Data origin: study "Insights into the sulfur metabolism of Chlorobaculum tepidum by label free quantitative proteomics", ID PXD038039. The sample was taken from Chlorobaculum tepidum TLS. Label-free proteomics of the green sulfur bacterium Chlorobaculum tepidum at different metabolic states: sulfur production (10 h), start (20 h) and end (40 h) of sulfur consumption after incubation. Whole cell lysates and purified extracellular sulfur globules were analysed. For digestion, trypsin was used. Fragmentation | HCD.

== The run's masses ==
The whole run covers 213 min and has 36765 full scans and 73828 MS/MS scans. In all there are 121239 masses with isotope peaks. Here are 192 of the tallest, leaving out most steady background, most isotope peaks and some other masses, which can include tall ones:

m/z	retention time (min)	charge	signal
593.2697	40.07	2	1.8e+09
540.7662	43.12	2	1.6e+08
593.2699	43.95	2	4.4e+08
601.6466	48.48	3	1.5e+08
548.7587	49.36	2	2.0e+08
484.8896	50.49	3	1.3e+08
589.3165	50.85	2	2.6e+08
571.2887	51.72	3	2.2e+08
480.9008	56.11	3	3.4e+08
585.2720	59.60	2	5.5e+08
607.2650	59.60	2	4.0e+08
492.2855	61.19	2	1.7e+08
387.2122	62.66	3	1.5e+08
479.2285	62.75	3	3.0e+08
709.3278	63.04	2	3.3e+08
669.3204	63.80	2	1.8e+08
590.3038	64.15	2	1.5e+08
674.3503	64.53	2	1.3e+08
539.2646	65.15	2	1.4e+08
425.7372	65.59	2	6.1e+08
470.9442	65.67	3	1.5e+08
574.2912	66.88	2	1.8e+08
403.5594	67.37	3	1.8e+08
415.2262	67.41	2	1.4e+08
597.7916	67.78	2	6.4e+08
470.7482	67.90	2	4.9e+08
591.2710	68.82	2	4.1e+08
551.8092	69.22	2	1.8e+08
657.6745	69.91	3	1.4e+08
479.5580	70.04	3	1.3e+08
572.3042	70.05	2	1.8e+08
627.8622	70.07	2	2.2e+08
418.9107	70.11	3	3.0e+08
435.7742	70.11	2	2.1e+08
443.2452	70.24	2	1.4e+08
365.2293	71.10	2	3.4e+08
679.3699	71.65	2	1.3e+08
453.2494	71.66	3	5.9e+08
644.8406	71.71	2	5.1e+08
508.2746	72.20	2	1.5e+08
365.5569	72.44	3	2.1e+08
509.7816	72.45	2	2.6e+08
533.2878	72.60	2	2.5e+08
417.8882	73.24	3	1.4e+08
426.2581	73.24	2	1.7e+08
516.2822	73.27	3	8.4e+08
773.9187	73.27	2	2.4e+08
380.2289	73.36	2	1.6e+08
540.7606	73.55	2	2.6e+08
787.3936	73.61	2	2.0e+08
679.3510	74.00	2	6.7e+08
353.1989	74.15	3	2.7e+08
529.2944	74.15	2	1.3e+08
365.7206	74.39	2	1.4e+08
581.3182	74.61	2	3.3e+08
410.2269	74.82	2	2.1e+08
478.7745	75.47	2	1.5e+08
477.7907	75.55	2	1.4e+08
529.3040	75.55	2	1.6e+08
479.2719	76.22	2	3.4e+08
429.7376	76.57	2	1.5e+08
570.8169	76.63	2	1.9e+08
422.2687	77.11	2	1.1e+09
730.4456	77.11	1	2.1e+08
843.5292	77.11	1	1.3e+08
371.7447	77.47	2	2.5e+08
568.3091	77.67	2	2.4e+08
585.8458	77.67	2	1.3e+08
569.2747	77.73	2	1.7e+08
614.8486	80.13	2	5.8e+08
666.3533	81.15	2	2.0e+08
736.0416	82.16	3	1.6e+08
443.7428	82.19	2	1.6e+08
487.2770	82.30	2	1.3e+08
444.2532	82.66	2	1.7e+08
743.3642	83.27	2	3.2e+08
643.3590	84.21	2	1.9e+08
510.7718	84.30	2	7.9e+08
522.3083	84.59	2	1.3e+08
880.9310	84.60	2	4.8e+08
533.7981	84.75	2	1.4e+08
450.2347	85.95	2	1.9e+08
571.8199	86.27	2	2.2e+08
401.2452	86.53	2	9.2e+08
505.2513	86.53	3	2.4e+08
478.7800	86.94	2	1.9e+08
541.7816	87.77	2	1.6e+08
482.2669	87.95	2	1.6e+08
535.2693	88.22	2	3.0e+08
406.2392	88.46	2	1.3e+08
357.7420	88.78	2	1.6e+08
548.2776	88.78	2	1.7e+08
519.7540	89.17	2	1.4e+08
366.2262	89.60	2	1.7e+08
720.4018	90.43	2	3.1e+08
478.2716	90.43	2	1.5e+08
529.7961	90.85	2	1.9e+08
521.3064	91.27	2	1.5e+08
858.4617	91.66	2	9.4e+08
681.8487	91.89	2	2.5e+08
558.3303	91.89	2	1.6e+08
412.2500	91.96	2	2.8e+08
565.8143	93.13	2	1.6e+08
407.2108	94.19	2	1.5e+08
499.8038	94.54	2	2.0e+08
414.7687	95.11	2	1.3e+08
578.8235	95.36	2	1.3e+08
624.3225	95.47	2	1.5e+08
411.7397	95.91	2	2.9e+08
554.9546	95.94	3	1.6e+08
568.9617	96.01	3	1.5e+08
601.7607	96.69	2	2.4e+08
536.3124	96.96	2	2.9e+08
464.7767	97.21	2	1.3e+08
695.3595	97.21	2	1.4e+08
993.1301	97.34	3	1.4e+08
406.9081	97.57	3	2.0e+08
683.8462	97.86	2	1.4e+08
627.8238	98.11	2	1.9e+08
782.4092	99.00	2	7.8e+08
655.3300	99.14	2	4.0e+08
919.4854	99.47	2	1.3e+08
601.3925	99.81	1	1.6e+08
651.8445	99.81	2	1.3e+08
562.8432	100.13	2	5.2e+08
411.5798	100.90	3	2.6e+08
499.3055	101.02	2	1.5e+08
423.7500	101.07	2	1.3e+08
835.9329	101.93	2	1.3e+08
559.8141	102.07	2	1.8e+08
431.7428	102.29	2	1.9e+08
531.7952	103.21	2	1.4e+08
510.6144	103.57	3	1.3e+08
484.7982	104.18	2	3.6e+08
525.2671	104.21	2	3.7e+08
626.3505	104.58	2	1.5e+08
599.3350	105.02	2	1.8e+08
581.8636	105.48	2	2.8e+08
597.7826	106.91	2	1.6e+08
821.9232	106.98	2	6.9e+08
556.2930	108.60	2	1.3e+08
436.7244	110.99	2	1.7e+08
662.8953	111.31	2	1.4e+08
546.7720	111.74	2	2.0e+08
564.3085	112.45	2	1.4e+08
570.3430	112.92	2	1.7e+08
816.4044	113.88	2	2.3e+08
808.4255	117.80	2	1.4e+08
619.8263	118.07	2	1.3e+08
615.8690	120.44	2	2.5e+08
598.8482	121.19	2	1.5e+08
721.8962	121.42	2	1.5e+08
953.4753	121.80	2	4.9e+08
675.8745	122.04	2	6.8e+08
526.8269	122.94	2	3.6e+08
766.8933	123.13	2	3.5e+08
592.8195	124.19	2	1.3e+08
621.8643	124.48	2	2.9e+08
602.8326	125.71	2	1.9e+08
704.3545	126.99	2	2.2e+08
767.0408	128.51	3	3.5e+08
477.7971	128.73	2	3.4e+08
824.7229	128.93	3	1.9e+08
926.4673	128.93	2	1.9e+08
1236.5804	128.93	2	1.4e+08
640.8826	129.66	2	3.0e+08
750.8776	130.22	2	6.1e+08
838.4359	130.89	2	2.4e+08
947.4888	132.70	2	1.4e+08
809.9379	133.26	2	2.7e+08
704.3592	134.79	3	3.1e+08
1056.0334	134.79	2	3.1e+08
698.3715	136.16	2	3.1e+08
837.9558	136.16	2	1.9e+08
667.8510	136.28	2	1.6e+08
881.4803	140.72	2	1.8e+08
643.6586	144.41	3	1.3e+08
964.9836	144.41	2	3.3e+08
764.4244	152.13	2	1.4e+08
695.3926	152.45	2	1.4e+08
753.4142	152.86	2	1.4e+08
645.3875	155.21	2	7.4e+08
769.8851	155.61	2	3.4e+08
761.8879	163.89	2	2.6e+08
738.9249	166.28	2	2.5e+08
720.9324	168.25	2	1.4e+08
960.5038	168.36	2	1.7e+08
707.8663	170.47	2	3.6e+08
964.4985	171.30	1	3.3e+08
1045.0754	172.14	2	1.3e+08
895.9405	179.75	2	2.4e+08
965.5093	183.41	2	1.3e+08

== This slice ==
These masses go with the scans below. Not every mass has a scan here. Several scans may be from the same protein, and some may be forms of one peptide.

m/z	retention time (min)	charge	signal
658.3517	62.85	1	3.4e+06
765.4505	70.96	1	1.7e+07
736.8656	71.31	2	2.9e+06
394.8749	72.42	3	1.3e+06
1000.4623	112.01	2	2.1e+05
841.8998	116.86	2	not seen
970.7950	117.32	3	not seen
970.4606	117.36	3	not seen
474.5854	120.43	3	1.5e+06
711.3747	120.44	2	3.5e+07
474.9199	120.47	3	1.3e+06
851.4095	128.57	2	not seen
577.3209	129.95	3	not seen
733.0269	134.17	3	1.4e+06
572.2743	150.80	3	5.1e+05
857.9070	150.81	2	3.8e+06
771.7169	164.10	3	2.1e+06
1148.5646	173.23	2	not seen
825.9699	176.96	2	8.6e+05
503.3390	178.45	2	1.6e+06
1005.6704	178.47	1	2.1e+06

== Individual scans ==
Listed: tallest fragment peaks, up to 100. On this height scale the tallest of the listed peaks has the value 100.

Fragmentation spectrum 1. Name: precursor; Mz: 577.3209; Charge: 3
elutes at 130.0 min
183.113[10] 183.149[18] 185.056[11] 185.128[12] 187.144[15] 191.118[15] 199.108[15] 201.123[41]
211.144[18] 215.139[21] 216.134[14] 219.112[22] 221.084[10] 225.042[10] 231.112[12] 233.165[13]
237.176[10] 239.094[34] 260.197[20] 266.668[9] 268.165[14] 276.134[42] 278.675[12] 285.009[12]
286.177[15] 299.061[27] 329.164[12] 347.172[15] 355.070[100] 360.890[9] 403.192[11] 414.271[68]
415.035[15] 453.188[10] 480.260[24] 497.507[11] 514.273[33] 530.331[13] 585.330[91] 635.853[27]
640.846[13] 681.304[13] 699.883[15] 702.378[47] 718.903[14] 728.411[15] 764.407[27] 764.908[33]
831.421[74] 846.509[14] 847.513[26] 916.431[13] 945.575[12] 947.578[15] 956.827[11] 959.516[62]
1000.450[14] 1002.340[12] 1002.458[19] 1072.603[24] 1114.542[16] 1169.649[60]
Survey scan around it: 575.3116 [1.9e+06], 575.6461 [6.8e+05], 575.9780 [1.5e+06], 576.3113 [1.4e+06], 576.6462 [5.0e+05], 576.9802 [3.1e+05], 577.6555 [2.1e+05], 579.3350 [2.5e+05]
Annotated peaks: 530.331: y4, 702.378: y6 +GD, 831.421: y7 +E, 959.516: y8 +K, 480.260: y8++, 1072.603: y9 +I, 1169.649: y10 +P, 585.330: y10++, 635.853: y11++ +T, 276.134: b3 +GAF, 347.172: b4 +A, 718.903: y13-H2O++, 329.164: b4-H2O, 268.165: internal-ALT-H2O, 286.177: internal-ALT
Rank 1: GAFALTPIKEGDIIER
Chance of being right: 0.99

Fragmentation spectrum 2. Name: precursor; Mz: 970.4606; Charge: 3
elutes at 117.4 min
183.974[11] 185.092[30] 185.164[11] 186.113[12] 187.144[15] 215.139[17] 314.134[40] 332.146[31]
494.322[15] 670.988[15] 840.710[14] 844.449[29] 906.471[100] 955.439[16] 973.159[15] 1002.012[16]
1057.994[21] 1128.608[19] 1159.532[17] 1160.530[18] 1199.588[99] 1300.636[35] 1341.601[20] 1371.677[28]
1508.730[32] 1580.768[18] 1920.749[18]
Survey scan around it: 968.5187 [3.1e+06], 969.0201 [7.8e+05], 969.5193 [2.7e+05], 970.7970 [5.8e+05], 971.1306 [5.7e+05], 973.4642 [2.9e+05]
Annotated peaks: 844.449: y7, 1199.588: y10 +PEE, 1300.636: y11 +T, 1371.677: y12 +A, 1508.730: y13 +H, 1159.532: y20++, 332.146: b3 +TTE, 1057.994: y19-NH3++, 185.092: b2-H2O, 314.134: b3-H2O
Rank 1: TTEFLWQEGHTAHATPEEAQEEVIR
Chance of being right: 0.90

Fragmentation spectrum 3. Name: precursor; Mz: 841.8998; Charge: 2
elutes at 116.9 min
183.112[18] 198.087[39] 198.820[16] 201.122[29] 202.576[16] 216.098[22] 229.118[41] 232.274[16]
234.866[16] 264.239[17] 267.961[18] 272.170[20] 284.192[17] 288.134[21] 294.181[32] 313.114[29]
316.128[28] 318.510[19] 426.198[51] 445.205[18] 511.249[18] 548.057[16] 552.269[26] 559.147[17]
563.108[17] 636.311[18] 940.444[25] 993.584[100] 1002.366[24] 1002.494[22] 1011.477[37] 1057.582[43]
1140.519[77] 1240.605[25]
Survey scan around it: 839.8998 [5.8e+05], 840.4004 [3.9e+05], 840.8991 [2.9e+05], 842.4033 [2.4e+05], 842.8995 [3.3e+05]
Annotated peaks: 294.181: y2 +FK, 552.269: y4 +EE, 940.444: y7 +TTW, 1011.477: y8 +A, 1140.519: y9 +E, 229.118: b2 +LD, 426.198: b4-H2O, 201.122: a2
Rank 1: LDNTVEATTWEEFK
Chance of being right: 0.90

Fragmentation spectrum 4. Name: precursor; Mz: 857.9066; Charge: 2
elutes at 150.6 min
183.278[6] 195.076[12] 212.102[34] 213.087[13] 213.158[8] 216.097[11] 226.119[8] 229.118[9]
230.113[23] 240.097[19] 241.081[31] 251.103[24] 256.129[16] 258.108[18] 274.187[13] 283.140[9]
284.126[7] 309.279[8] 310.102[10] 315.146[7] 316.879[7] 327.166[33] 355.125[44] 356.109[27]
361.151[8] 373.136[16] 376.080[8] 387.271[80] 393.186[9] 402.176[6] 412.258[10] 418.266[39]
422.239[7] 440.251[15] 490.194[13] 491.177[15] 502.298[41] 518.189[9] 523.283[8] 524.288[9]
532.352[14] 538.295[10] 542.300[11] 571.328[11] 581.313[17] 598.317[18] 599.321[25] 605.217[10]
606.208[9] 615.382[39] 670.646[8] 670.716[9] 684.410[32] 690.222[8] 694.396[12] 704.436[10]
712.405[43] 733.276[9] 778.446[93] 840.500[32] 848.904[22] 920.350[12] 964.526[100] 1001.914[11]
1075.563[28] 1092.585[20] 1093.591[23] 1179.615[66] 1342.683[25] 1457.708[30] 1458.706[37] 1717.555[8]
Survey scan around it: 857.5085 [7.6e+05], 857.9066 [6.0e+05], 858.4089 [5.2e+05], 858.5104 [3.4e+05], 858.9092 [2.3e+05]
Annotated peaks: 274.187: y2 +VR, 387.271: y3 +L, 502.298: y4 +D, 615.382: y5 +I, 778.446: y6 +Y, 964.526: y7 +W, 1092.585: y8 +Q, 1179.615: y9 +S, 1342.683: y10 +Y, 1457.708: y11 +D, 258.108: b2 +QE, 373.136: b3 +D, 1075.563: y8-NH3, 240.097: b2-H2O, 241.081: b2-NH3, 355.125: b3-H2O, 356.109: b3-NH3, 518.189: b4-H2O, 605.217: b5-H2O, 606.208: b5-NH3, 733.276: b6-H2O, 920.350: b7-NH3, 230.113: a2, 848.904: precursor-H2O++, 213.158: internal-LV, 216.097: internal-SQ, 229.118: internal-ID, 251.103: internal-YS, 315.146: internal-QW, 402.176: internal-SQW, 1093.591: y8 isotope, 1458.706: y11 isotope
Rank 1: QEDYSQWYIDLVR
Chance of being right: 0.99

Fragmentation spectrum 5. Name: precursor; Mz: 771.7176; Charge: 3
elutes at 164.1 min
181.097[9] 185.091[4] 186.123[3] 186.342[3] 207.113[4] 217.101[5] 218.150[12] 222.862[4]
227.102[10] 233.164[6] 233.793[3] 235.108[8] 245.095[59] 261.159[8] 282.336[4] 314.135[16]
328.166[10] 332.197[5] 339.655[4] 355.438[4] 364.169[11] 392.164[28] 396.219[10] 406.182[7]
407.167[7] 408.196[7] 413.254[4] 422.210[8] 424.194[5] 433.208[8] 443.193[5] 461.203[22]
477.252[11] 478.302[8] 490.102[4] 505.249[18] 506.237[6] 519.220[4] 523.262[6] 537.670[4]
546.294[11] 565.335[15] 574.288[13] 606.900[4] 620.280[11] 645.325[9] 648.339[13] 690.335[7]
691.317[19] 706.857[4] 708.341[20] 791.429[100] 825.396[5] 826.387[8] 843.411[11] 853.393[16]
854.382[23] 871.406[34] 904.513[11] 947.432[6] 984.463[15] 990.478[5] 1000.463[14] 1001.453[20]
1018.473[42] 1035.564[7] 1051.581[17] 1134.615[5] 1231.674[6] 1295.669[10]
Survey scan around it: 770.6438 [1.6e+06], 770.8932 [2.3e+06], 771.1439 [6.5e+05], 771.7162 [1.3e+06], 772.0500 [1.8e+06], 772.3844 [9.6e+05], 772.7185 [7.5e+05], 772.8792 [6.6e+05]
Annotated peaks: 218.150: y2 +AK, 478.302: y4 +FI, 565.335: y5 +S, 791.429: y7 +PE, 396.219: y7++, 904.513: y8 +I, 1051.581: y9 +F, 1295.669: y11 +PM[Oxidation], 648.339: y11++, 424.194: b4, 523.262: b5 +V, 708.341: b7 +NA, 871.406: b8 +Y, 1018.473: b9 +F, 1134.615: y10-CH4SO, 1231.674: y11-CH4SO, 406.182: b4-H2O, 407.167: b4-NH3, 505.249: b5-H2O, 506.237: b5-NH3, 620.280: b6-NH3, 690.335: b7-H2O, 691.317: b7-NH3, 853.393: b8-H2O, 854.382: b8-NH3, 1000.463: b9-H2O, 1001.453: b9-NH3, 843.411: a8, 990.478: a9, 207.113: internal-AY-CO, 217.101: internal-PM[Oxidation]-CO, 227.102: internal-PE, 233.164: internal-FI-CO, 235.108: internal-AY, 245.095: internal-PM[Oxidation], 261.159: internal-FI, 314.135: internal-PES, 332.197: internal-FIA, 392.164: internal-FPM[Oxidation], 408.196: internal-M[Oxidation]FI, 461.203: internal-PESF, 574.288: internal-PESFI, 645.325: internal-PESFIA
Rank 1: QTGHVNAYFPM[Oxidation]FIPESFIAK
Chance of being right: 0.99

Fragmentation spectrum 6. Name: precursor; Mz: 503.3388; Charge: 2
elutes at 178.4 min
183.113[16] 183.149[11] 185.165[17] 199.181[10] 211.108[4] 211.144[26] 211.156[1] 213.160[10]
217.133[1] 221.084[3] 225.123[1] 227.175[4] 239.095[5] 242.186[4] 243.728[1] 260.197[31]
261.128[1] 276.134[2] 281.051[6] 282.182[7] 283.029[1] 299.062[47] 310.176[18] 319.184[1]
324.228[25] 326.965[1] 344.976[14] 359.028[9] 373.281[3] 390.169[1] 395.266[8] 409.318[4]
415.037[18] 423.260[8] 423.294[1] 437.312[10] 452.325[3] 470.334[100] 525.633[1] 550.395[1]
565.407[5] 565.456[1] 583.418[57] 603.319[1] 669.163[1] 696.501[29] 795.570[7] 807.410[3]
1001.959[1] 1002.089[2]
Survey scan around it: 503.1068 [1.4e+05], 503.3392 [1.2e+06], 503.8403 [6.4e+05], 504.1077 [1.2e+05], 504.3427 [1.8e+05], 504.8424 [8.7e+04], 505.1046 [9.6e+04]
Annotated peaks: 260.197: y2 +LK, 373.281: y3 +I, 470.334: y4 +P, 583.418: y5 +I, 696.501: y6 +I, 795.570: y7 +V, 211.108: b2 +[Gln->pyro-Glu]-QV, 310.176: b3 +V, 423.260: b4 +I, 242.186: y2-H2O, 452.325: y4-H2O, 183.113: a2, 282.182: a3, 395.266: a4, 183.149: internal-IP-CO, 185.165: internal-VI-CO, 199.181: internal-II-CO, 211.144: internal-IP, 213.160: internal-VI, 227.175: internal-II, 324.228: internal-IIP, 423.294: internal-VIIP, 437.312: internal-IIPI
Rank 1: [Gln->pyro-Glu]-QVVIIPILK
Chance of being right: 0.99

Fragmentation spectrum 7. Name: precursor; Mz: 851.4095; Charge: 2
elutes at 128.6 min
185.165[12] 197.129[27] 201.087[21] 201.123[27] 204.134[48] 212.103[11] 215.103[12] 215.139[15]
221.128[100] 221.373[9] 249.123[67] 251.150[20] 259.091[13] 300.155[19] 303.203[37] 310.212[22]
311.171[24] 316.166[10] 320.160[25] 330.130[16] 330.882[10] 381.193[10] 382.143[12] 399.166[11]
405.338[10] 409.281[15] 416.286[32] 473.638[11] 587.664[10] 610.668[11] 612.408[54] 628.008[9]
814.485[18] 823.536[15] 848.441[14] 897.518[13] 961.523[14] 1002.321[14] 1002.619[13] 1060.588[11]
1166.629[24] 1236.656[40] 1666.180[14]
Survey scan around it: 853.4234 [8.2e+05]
Annotated peaks: 204.134: y2 +GK, 303.203: y3 +V, 416.286: y4 +I, 612.408: y6 +PV, 814.485: y8 +AM, 961.523: y9 +M[Oxidation], 249.123: b2 +TF, 320.160: b3 +A, 897.518: y9-CH4SO, 1060.588: y10-CH4SO, 221.128: a2, 197.129: internal-PV, 201.087: internal-AE, 259.091: internal-EE, 310.212: internal-PVI, 330.130: internal-AEE, 382.143: internal-YM[Oxidation]A, 409.281: internal-PVIV
Rank 1: TFAEEYM[Oxidation]AMPVIVGK
Chance of being right: 0.90

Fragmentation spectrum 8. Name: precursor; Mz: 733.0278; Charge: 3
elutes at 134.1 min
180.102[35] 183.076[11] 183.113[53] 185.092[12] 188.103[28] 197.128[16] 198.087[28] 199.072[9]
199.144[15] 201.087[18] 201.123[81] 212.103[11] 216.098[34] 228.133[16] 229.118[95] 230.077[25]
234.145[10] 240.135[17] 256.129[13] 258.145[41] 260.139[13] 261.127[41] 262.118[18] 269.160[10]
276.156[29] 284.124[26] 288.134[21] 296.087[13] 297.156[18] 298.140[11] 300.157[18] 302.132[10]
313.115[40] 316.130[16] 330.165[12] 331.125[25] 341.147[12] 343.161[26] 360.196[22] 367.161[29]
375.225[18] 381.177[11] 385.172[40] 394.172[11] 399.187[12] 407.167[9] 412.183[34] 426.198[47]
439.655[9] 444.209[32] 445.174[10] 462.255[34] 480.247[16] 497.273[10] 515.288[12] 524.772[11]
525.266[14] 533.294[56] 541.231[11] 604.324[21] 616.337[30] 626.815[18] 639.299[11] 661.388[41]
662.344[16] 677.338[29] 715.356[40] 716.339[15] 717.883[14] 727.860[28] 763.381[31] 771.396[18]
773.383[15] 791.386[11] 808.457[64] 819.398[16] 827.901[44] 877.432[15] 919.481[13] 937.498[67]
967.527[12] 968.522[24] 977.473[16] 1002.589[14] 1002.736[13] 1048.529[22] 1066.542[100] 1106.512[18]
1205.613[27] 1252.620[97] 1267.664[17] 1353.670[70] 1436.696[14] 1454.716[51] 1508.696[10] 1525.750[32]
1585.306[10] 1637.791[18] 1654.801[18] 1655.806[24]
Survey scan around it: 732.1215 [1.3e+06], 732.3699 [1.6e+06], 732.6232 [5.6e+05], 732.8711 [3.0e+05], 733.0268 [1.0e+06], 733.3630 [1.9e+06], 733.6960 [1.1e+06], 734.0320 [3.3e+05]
Against scan 3, the neutral mass is about 514.28 Da heavier. Shared peaks include that scan's b2. Shifted by that mass: scan 3's y2 to 808.457 (y7 here), y4 to 1066.542 (y9 here), y7 to 1454.716 (y12 here), y8 to 1525.750 (y13 here), y9 to 1654.801 (y14 here).
Annotated peaks: 276.156: y2 +EK, 375.225: y3 +V, 462.255: y4 +S, 533.294: y5 +A, 661.388: y6 +K, 808.457: y7 +F, 937.498: y8 +E, 1066.542: y9 +E, 1252.620: y10 +W, 626.815: y10++, 1353.670: y11 +T, 677.338: y11++, 1454.716: y12 +T, 727.860: y12++, 1525.750: y13 +A, 763.381: y13++, 1654.801: y14 +E, 827.901: y14++, 877.432: y15++ +V, 229.118: b2 +LD, 343.161: b3 +N, 444.209: b4 +T, 258.145: y2-H2O, 515.288: y5-H2O, 919.481: y8-H2O, 1048.529: y9-H2O, 524.772: y9-H2O++, 1436.696: y12-H2O, 426.198: b4-H2O, 525.266: b5-H2O, 201.123: a2, 183.076: internal-EA-H2O, 188.103: internal-NT-CO, 198.087: internal-NT-H2O, 201.087: internal-EA, 216.098: internal-NT, 230.077: internal-DN, 260.139: internal-TW-CO, 284.124: internal-EAT-H2O, 288.134: internal-TW, 300.157: internal-VEA, 302.132: internal-EAT, 313.115: internal-DNT-H2O, 316.130: internal-WE, 330.165: internal-TVE, 331.125: internal-DNT, 445.174: internal-WEE, 1655.806: y14 isotope
Rank 1: LDNTVEATTWEEFKASVEK
Chance of being right: 0.99

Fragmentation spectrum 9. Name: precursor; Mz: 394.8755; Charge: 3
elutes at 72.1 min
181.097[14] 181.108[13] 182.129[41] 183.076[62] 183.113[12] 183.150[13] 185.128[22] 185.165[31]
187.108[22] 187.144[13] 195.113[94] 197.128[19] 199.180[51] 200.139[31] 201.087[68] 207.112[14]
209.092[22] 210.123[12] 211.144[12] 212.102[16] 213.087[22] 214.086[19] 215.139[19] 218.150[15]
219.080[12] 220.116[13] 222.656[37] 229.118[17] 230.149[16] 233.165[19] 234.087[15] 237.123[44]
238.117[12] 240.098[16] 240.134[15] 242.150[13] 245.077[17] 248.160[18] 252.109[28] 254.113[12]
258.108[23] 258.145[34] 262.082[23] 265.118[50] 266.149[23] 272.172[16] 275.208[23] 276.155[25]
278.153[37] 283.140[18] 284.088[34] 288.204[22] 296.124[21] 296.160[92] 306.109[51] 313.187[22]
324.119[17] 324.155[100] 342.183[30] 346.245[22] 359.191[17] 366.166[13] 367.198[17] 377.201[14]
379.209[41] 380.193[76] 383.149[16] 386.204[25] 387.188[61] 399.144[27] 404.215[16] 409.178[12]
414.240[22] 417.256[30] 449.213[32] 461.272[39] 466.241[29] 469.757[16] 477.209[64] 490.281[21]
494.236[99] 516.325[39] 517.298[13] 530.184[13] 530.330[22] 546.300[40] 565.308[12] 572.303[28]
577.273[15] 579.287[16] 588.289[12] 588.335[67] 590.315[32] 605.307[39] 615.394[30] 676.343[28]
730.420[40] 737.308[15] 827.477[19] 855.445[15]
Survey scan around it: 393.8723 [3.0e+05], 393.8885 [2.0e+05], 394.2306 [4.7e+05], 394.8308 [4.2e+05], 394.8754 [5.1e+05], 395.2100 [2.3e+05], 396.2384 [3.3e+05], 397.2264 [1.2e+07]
Annotated peaks: none made
Rank 1: unassigned
Some peaks fit a peptide that may have been co-isolated: LIEPDVVNKR [z=3] - 417.256: y3, 516.325: y4, 615.394: y5, 730.420: y6, 827.477: y7

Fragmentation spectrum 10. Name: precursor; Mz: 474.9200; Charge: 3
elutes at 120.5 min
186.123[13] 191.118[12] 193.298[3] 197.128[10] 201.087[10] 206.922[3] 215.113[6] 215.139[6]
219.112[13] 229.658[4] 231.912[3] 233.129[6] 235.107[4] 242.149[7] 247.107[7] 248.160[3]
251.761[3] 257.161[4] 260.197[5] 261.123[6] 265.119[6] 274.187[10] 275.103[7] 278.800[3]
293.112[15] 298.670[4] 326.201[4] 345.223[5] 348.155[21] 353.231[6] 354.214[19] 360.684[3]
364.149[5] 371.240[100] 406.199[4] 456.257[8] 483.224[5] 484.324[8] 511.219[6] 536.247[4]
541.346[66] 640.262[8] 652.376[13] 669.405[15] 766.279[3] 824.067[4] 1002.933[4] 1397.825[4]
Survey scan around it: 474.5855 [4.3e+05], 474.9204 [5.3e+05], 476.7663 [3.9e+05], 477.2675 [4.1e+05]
Annotated peaks: 274.187: y2 +VR, 371.240: y3 +P, 186.123: y3++, 484.324: y4 +I, 541.346: y5 +G, 669.405: y6 +Q, 219.112: b2 +FA, 348.155: b3 +E, 511.219: b4 +Y, 640.262: b5 +E, 257.161: y2-NH3, 353.231: y3-H2O, 354.214: y3-NH3, 652.376: y6-NH3, 191.118: a2, 483.224: a4, 197.128: internal-PV, 201.087: internal-AE, 242.149: internal-LQ, 265.119: internal-EY-CO, 275.103: internal-EY-H2O, 293.112: internal-EY, 364.149: internal-AEY, 406.199: internal-YEL
Rank 1: FAEYELQGIPVR isolated at M+1
Chance of being right: 0.99

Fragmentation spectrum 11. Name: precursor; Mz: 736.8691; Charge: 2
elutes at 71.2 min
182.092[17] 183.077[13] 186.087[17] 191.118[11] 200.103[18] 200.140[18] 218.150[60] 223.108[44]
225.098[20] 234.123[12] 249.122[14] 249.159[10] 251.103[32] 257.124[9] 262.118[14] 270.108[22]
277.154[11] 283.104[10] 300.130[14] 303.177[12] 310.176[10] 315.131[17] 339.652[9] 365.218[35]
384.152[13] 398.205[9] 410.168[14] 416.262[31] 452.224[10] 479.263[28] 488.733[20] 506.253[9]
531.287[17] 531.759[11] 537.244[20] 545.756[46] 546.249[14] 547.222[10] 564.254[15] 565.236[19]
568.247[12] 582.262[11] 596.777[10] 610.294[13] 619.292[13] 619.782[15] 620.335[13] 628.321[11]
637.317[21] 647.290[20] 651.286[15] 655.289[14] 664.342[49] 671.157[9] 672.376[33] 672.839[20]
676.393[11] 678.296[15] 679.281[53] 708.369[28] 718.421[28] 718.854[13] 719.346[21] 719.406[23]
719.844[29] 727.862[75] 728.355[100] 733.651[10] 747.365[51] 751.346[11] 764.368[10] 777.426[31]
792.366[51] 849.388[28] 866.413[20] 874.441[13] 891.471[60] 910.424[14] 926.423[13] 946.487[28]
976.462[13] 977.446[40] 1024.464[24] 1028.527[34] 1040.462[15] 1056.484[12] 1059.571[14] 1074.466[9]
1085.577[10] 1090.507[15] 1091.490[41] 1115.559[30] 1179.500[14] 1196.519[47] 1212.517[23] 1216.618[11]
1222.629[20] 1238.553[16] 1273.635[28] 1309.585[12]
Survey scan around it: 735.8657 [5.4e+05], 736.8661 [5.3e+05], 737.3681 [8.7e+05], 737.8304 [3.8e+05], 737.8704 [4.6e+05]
Annotated peaks: 218.150: y2 +AK, 365.218: y3 +F, 479.263: y4 +N, 664.342: y6 +GQ, 777.426: y7 +L, 891.471: y8 +N, 1028.527: y9 +H, 1115.559: y10 +S, 1216.618: y11 +T, 1273.635: y12 +G, 637.317: y12++, 672.839: y13++ +A, 200.103: b2 +QA, 257.124: b3 +G, 582.262: b6 +TSH, 866.413: b9 +NLG, 200.140: y2-H2O, 874.441: y8-NH3, 506.253: y9-NH3++, 182.092: b2-H2O, 183.077: b2-NH3, 564.254: b6-H2O, 565.236: b6-NH3, 678.296: b7-H2O, 679.281: b7-NH3, 339.652: b7-H2O++, 792.366: b8-NH3, 849.388: b9-NH3, 976.462: b10-H2O, 977.446: b10-NH3, 488.733: b10-H2O++, 1090.507: b11-H2O, 1091.490: b11-NH3, 545.756: b11-H2O++, 546.249: b11-NH3++, 1238.553: b12-NH3, 619.292: b12-H2O++, 619.782: b12-NH3++, 1309.585: b13-NH3, 727.862: precursor-H2O++, 728.355: precursor-NH3++, 186.087: internal-GQ, 225.098: internal-SH, 234.123: internal-NF-CO, 262.118: internal-NF, 300.130: internal-GQN, 452.224: internal-SHNL
Rank 1: QAGTSHNLGQNFAK
Chance of being right: 0.99

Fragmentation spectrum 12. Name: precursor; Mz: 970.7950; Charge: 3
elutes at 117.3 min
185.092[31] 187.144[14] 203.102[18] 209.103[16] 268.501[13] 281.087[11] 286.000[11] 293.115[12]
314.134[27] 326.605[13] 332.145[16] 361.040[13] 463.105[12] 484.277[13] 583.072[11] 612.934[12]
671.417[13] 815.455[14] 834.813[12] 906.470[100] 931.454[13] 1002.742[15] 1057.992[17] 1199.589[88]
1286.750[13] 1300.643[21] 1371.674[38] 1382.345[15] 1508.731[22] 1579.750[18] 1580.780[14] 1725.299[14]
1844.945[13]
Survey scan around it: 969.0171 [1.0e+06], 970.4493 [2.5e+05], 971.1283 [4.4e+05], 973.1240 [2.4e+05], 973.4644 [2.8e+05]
Annotated peaks: 1199.589: y10, 1300.643: y11 +T, 1371.674: y12 +A, 1508.731: y13 +H, 203.102: b2 +TT, 332.145: b3 +E, 1057.992: y19-NH3++, 185.092: b2-H2O, 314.134: b3-H2O, 209.103: internal-AH
Rank 1: TTEFLWQEGHTAHATPEEAQEEVIR isolated at M+1
Chance of being right: 0.90

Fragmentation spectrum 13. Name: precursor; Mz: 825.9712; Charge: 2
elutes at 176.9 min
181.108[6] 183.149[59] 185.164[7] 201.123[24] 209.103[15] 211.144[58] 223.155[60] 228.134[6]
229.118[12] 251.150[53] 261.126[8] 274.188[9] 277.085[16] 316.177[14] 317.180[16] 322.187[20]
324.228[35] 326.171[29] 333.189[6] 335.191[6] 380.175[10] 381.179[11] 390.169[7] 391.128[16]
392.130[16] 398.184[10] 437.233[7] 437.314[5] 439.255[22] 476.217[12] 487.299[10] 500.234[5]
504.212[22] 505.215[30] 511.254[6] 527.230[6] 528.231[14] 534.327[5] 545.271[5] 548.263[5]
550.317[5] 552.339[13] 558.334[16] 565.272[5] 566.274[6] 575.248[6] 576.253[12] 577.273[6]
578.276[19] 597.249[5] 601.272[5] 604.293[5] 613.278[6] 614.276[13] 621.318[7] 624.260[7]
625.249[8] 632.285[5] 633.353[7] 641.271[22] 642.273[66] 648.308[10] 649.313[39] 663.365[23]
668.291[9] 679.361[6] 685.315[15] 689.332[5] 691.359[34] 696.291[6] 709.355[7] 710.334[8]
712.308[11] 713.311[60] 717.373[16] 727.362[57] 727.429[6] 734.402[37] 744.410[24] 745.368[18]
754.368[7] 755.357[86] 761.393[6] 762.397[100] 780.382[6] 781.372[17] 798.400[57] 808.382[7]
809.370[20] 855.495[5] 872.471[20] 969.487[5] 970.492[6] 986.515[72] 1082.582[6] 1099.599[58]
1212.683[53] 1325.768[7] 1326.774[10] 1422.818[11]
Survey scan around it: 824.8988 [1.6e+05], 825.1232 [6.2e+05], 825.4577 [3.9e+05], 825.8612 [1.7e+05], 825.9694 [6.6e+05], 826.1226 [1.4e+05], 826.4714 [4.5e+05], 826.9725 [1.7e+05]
Annotated peaks: 274.188: y2 +VR, 487.299: y4 +NV, 558.334: y5 +A, 744.410: y6 +W, 872.471: y7 +Q, 986.515: y8 +N, 1099.599: y9 +I, 1212.683: y10 +L, 1325.768: y11 +I, 1422.818: y12 +P, 229.118: b2 +DL, 326.171: b3 +P, 439.255: b4 +I, 552.339: b5 +L, 969.487: y8-NH3, 1082.582: y9-NH3, 534.327: b5-H2O, 201.123: a2, 324.228: internal-LPI, 437.314: internal-LPIL, 970.492: y8-NH3 isotope, 1326.774: y11 isotope
Rank 1: DLPILINQWANVVR
Chance of being right: 0.99

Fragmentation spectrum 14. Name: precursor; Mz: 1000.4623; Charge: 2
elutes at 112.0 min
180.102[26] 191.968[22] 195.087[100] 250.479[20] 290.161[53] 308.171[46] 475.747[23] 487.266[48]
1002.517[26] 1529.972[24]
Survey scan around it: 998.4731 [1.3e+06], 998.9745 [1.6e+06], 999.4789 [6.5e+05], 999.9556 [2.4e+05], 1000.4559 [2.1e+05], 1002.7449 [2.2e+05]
Annotated peaks: 487.266: y4, 195.087: b2 +HG, 308.171: b3 +I, 290.161: b3-H2O
Rank 1: HGIPTFVDDSENNSPGWK
Chance of being right: 0.60

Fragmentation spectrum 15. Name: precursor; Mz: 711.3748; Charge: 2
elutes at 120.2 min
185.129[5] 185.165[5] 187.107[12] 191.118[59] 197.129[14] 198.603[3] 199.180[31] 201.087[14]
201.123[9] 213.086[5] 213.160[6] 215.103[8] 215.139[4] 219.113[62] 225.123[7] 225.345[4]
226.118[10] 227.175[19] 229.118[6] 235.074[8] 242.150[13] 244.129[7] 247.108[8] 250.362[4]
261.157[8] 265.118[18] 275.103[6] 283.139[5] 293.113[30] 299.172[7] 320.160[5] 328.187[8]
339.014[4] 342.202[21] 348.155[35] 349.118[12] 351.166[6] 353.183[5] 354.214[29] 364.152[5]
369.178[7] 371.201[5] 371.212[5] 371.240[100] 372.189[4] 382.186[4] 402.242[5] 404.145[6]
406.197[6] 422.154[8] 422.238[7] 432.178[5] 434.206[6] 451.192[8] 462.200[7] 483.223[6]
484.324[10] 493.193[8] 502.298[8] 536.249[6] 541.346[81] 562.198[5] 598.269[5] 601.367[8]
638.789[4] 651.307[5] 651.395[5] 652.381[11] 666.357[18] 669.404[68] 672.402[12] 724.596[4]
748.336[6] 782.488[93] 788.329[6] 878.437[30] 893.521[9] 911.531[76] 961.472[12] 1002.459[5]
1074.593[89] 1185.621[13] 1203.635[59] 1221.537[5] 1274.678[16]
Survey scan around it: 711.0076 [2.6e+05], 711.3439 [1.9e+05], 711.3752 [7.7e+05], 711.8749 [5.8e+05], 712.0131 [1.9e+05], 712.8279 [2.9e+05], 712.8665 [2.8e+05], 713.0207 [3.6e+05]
Annotated peaks: 371.240: y3 +PVR, 484.324: y4 +I, 541.346: y5 +G, 669.404: y6 +Q, 782.488: y7 +L, 911.531: y8 +E, 1074.593: y9 +Y, 1203.635: y10 +E, 1274.678: y11 +A, 219.113: b2 +FA, 348.155: b3 +E, 354.214: y3-NH3, 652.381: y6-NH3, 893.521: y8-H2O, 1185.621: y10-H2O, 191.118: a2, 320.160: a3, 197.129: internal-PV, 201.087: internal-AE, 242.150: internal-LQ, 265.118: internal-EY-CO, 275.103: internal-EY-H2O, 293.113: internal-EY, 299.172: internal-LQG, 364.152: internal-AEY, 404.145: internal-EYE-H2O, 406.197: internal-YEL, 422.154: internal-EYE, 493.193: internal-AEYE
Rank 1: FAEYELQGIPVR
Chance of being right: 0.99

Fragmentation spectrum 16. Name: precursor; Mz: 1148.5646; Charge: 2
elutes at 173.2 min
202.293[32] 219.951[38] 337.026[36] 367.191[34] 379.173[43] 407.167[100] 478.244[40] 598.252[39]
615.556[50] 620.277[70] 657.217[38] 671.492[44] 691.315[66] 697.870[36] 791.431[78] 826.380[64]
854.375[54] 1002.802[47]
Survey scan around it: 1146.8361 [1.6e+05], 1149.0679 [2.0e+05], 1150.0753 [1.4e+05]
Relative to scan 5, the neutral mass is about 17.02 Da lighter. The peaks in common include scan 5's y7. Moved by the same mass: scan 5's b4 to 407.167, b7 to 691.315, b8 to 854.375.
Annotated peaks: 791.431: y7, 407.167: b4, 620.277: b6 +VN, 691.315: b7 +A, 854.375: b8 +Y, 379.173: a4, 826.380: a8
Rank 1: [Gln->pyro-Glu]-QTGHVNAYFPM[Oxidation]FIPESFIAK
Chance of being right: 0.90

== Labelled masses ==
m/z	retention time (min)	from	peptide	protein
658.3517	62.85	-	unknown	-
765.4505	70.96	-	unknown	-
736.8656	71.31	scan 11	QAGTSHNLGQNFAK	proS
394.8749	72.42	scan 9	unknown	-
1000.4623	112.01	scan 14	HGIPTFVDDSENNSPGWK (uncertain)	proS, if the peptide is right
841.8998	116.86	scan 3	LDNTVEATTWEEFK	proS
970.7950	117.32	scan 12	TTEFLWQEGHTAHATPEEAQEEVIR isolated at M+1	proS
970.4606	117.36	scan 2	TTEFLWQEGHTAHATPEEAQEEVIR	proS
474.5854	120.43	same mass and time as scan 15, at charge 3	FAEYELQGIPVR	proS
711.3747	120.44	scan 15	FAEYELQGIPVR	proS
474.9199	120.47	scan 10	FAEYELQGIPVR isolated at M+1	proS
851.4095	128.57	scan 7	TFAEEYM[Oxidation]AMPVIVGK	proS
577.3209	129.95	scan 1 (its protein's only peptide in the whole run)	GAFALTPIKEGDIIER	SET domain-containing protein (Q8KDU2) (rests on one peptide)
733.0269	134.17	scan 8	LDNTVEATTWEEFKASVEK	proS
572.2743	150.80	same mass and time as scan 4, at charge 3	QEDYSQWYIDLVR	proS
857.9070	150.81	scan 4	QEDYSQWYIDLVR	proS
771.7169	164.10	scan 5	QTGHVNAYFPM[Oxidation]FIPESFIAK	proS
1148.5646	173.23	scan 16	[Gln->pyro-Glu]-QTGHVNAYFPM[Oxidation]FIPESFIAK	proS
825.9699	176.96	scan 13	DLPILINQWANVVR	proS
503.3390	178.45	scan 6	[Gln->pyro-Glu]-QVVIIPILK	proS
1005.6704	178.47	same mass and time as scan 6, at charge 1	[Gln->pyro-Glu]-QVVIIPILK	proS

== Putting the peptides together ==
- Scans 2, 3, 4, 5, 6, 7, 8, 10, 11, 12, 13, 15 and 16: 10 peptides of Proline--tRNA ligase (proS, Q8KCD1). These scans cover residues 9-21, 58-77, 127-140, 151-175, 182-196, 223-236, 287-295, 333-344 and 400-418 of its 481 residues. Scan 14 may belong here too.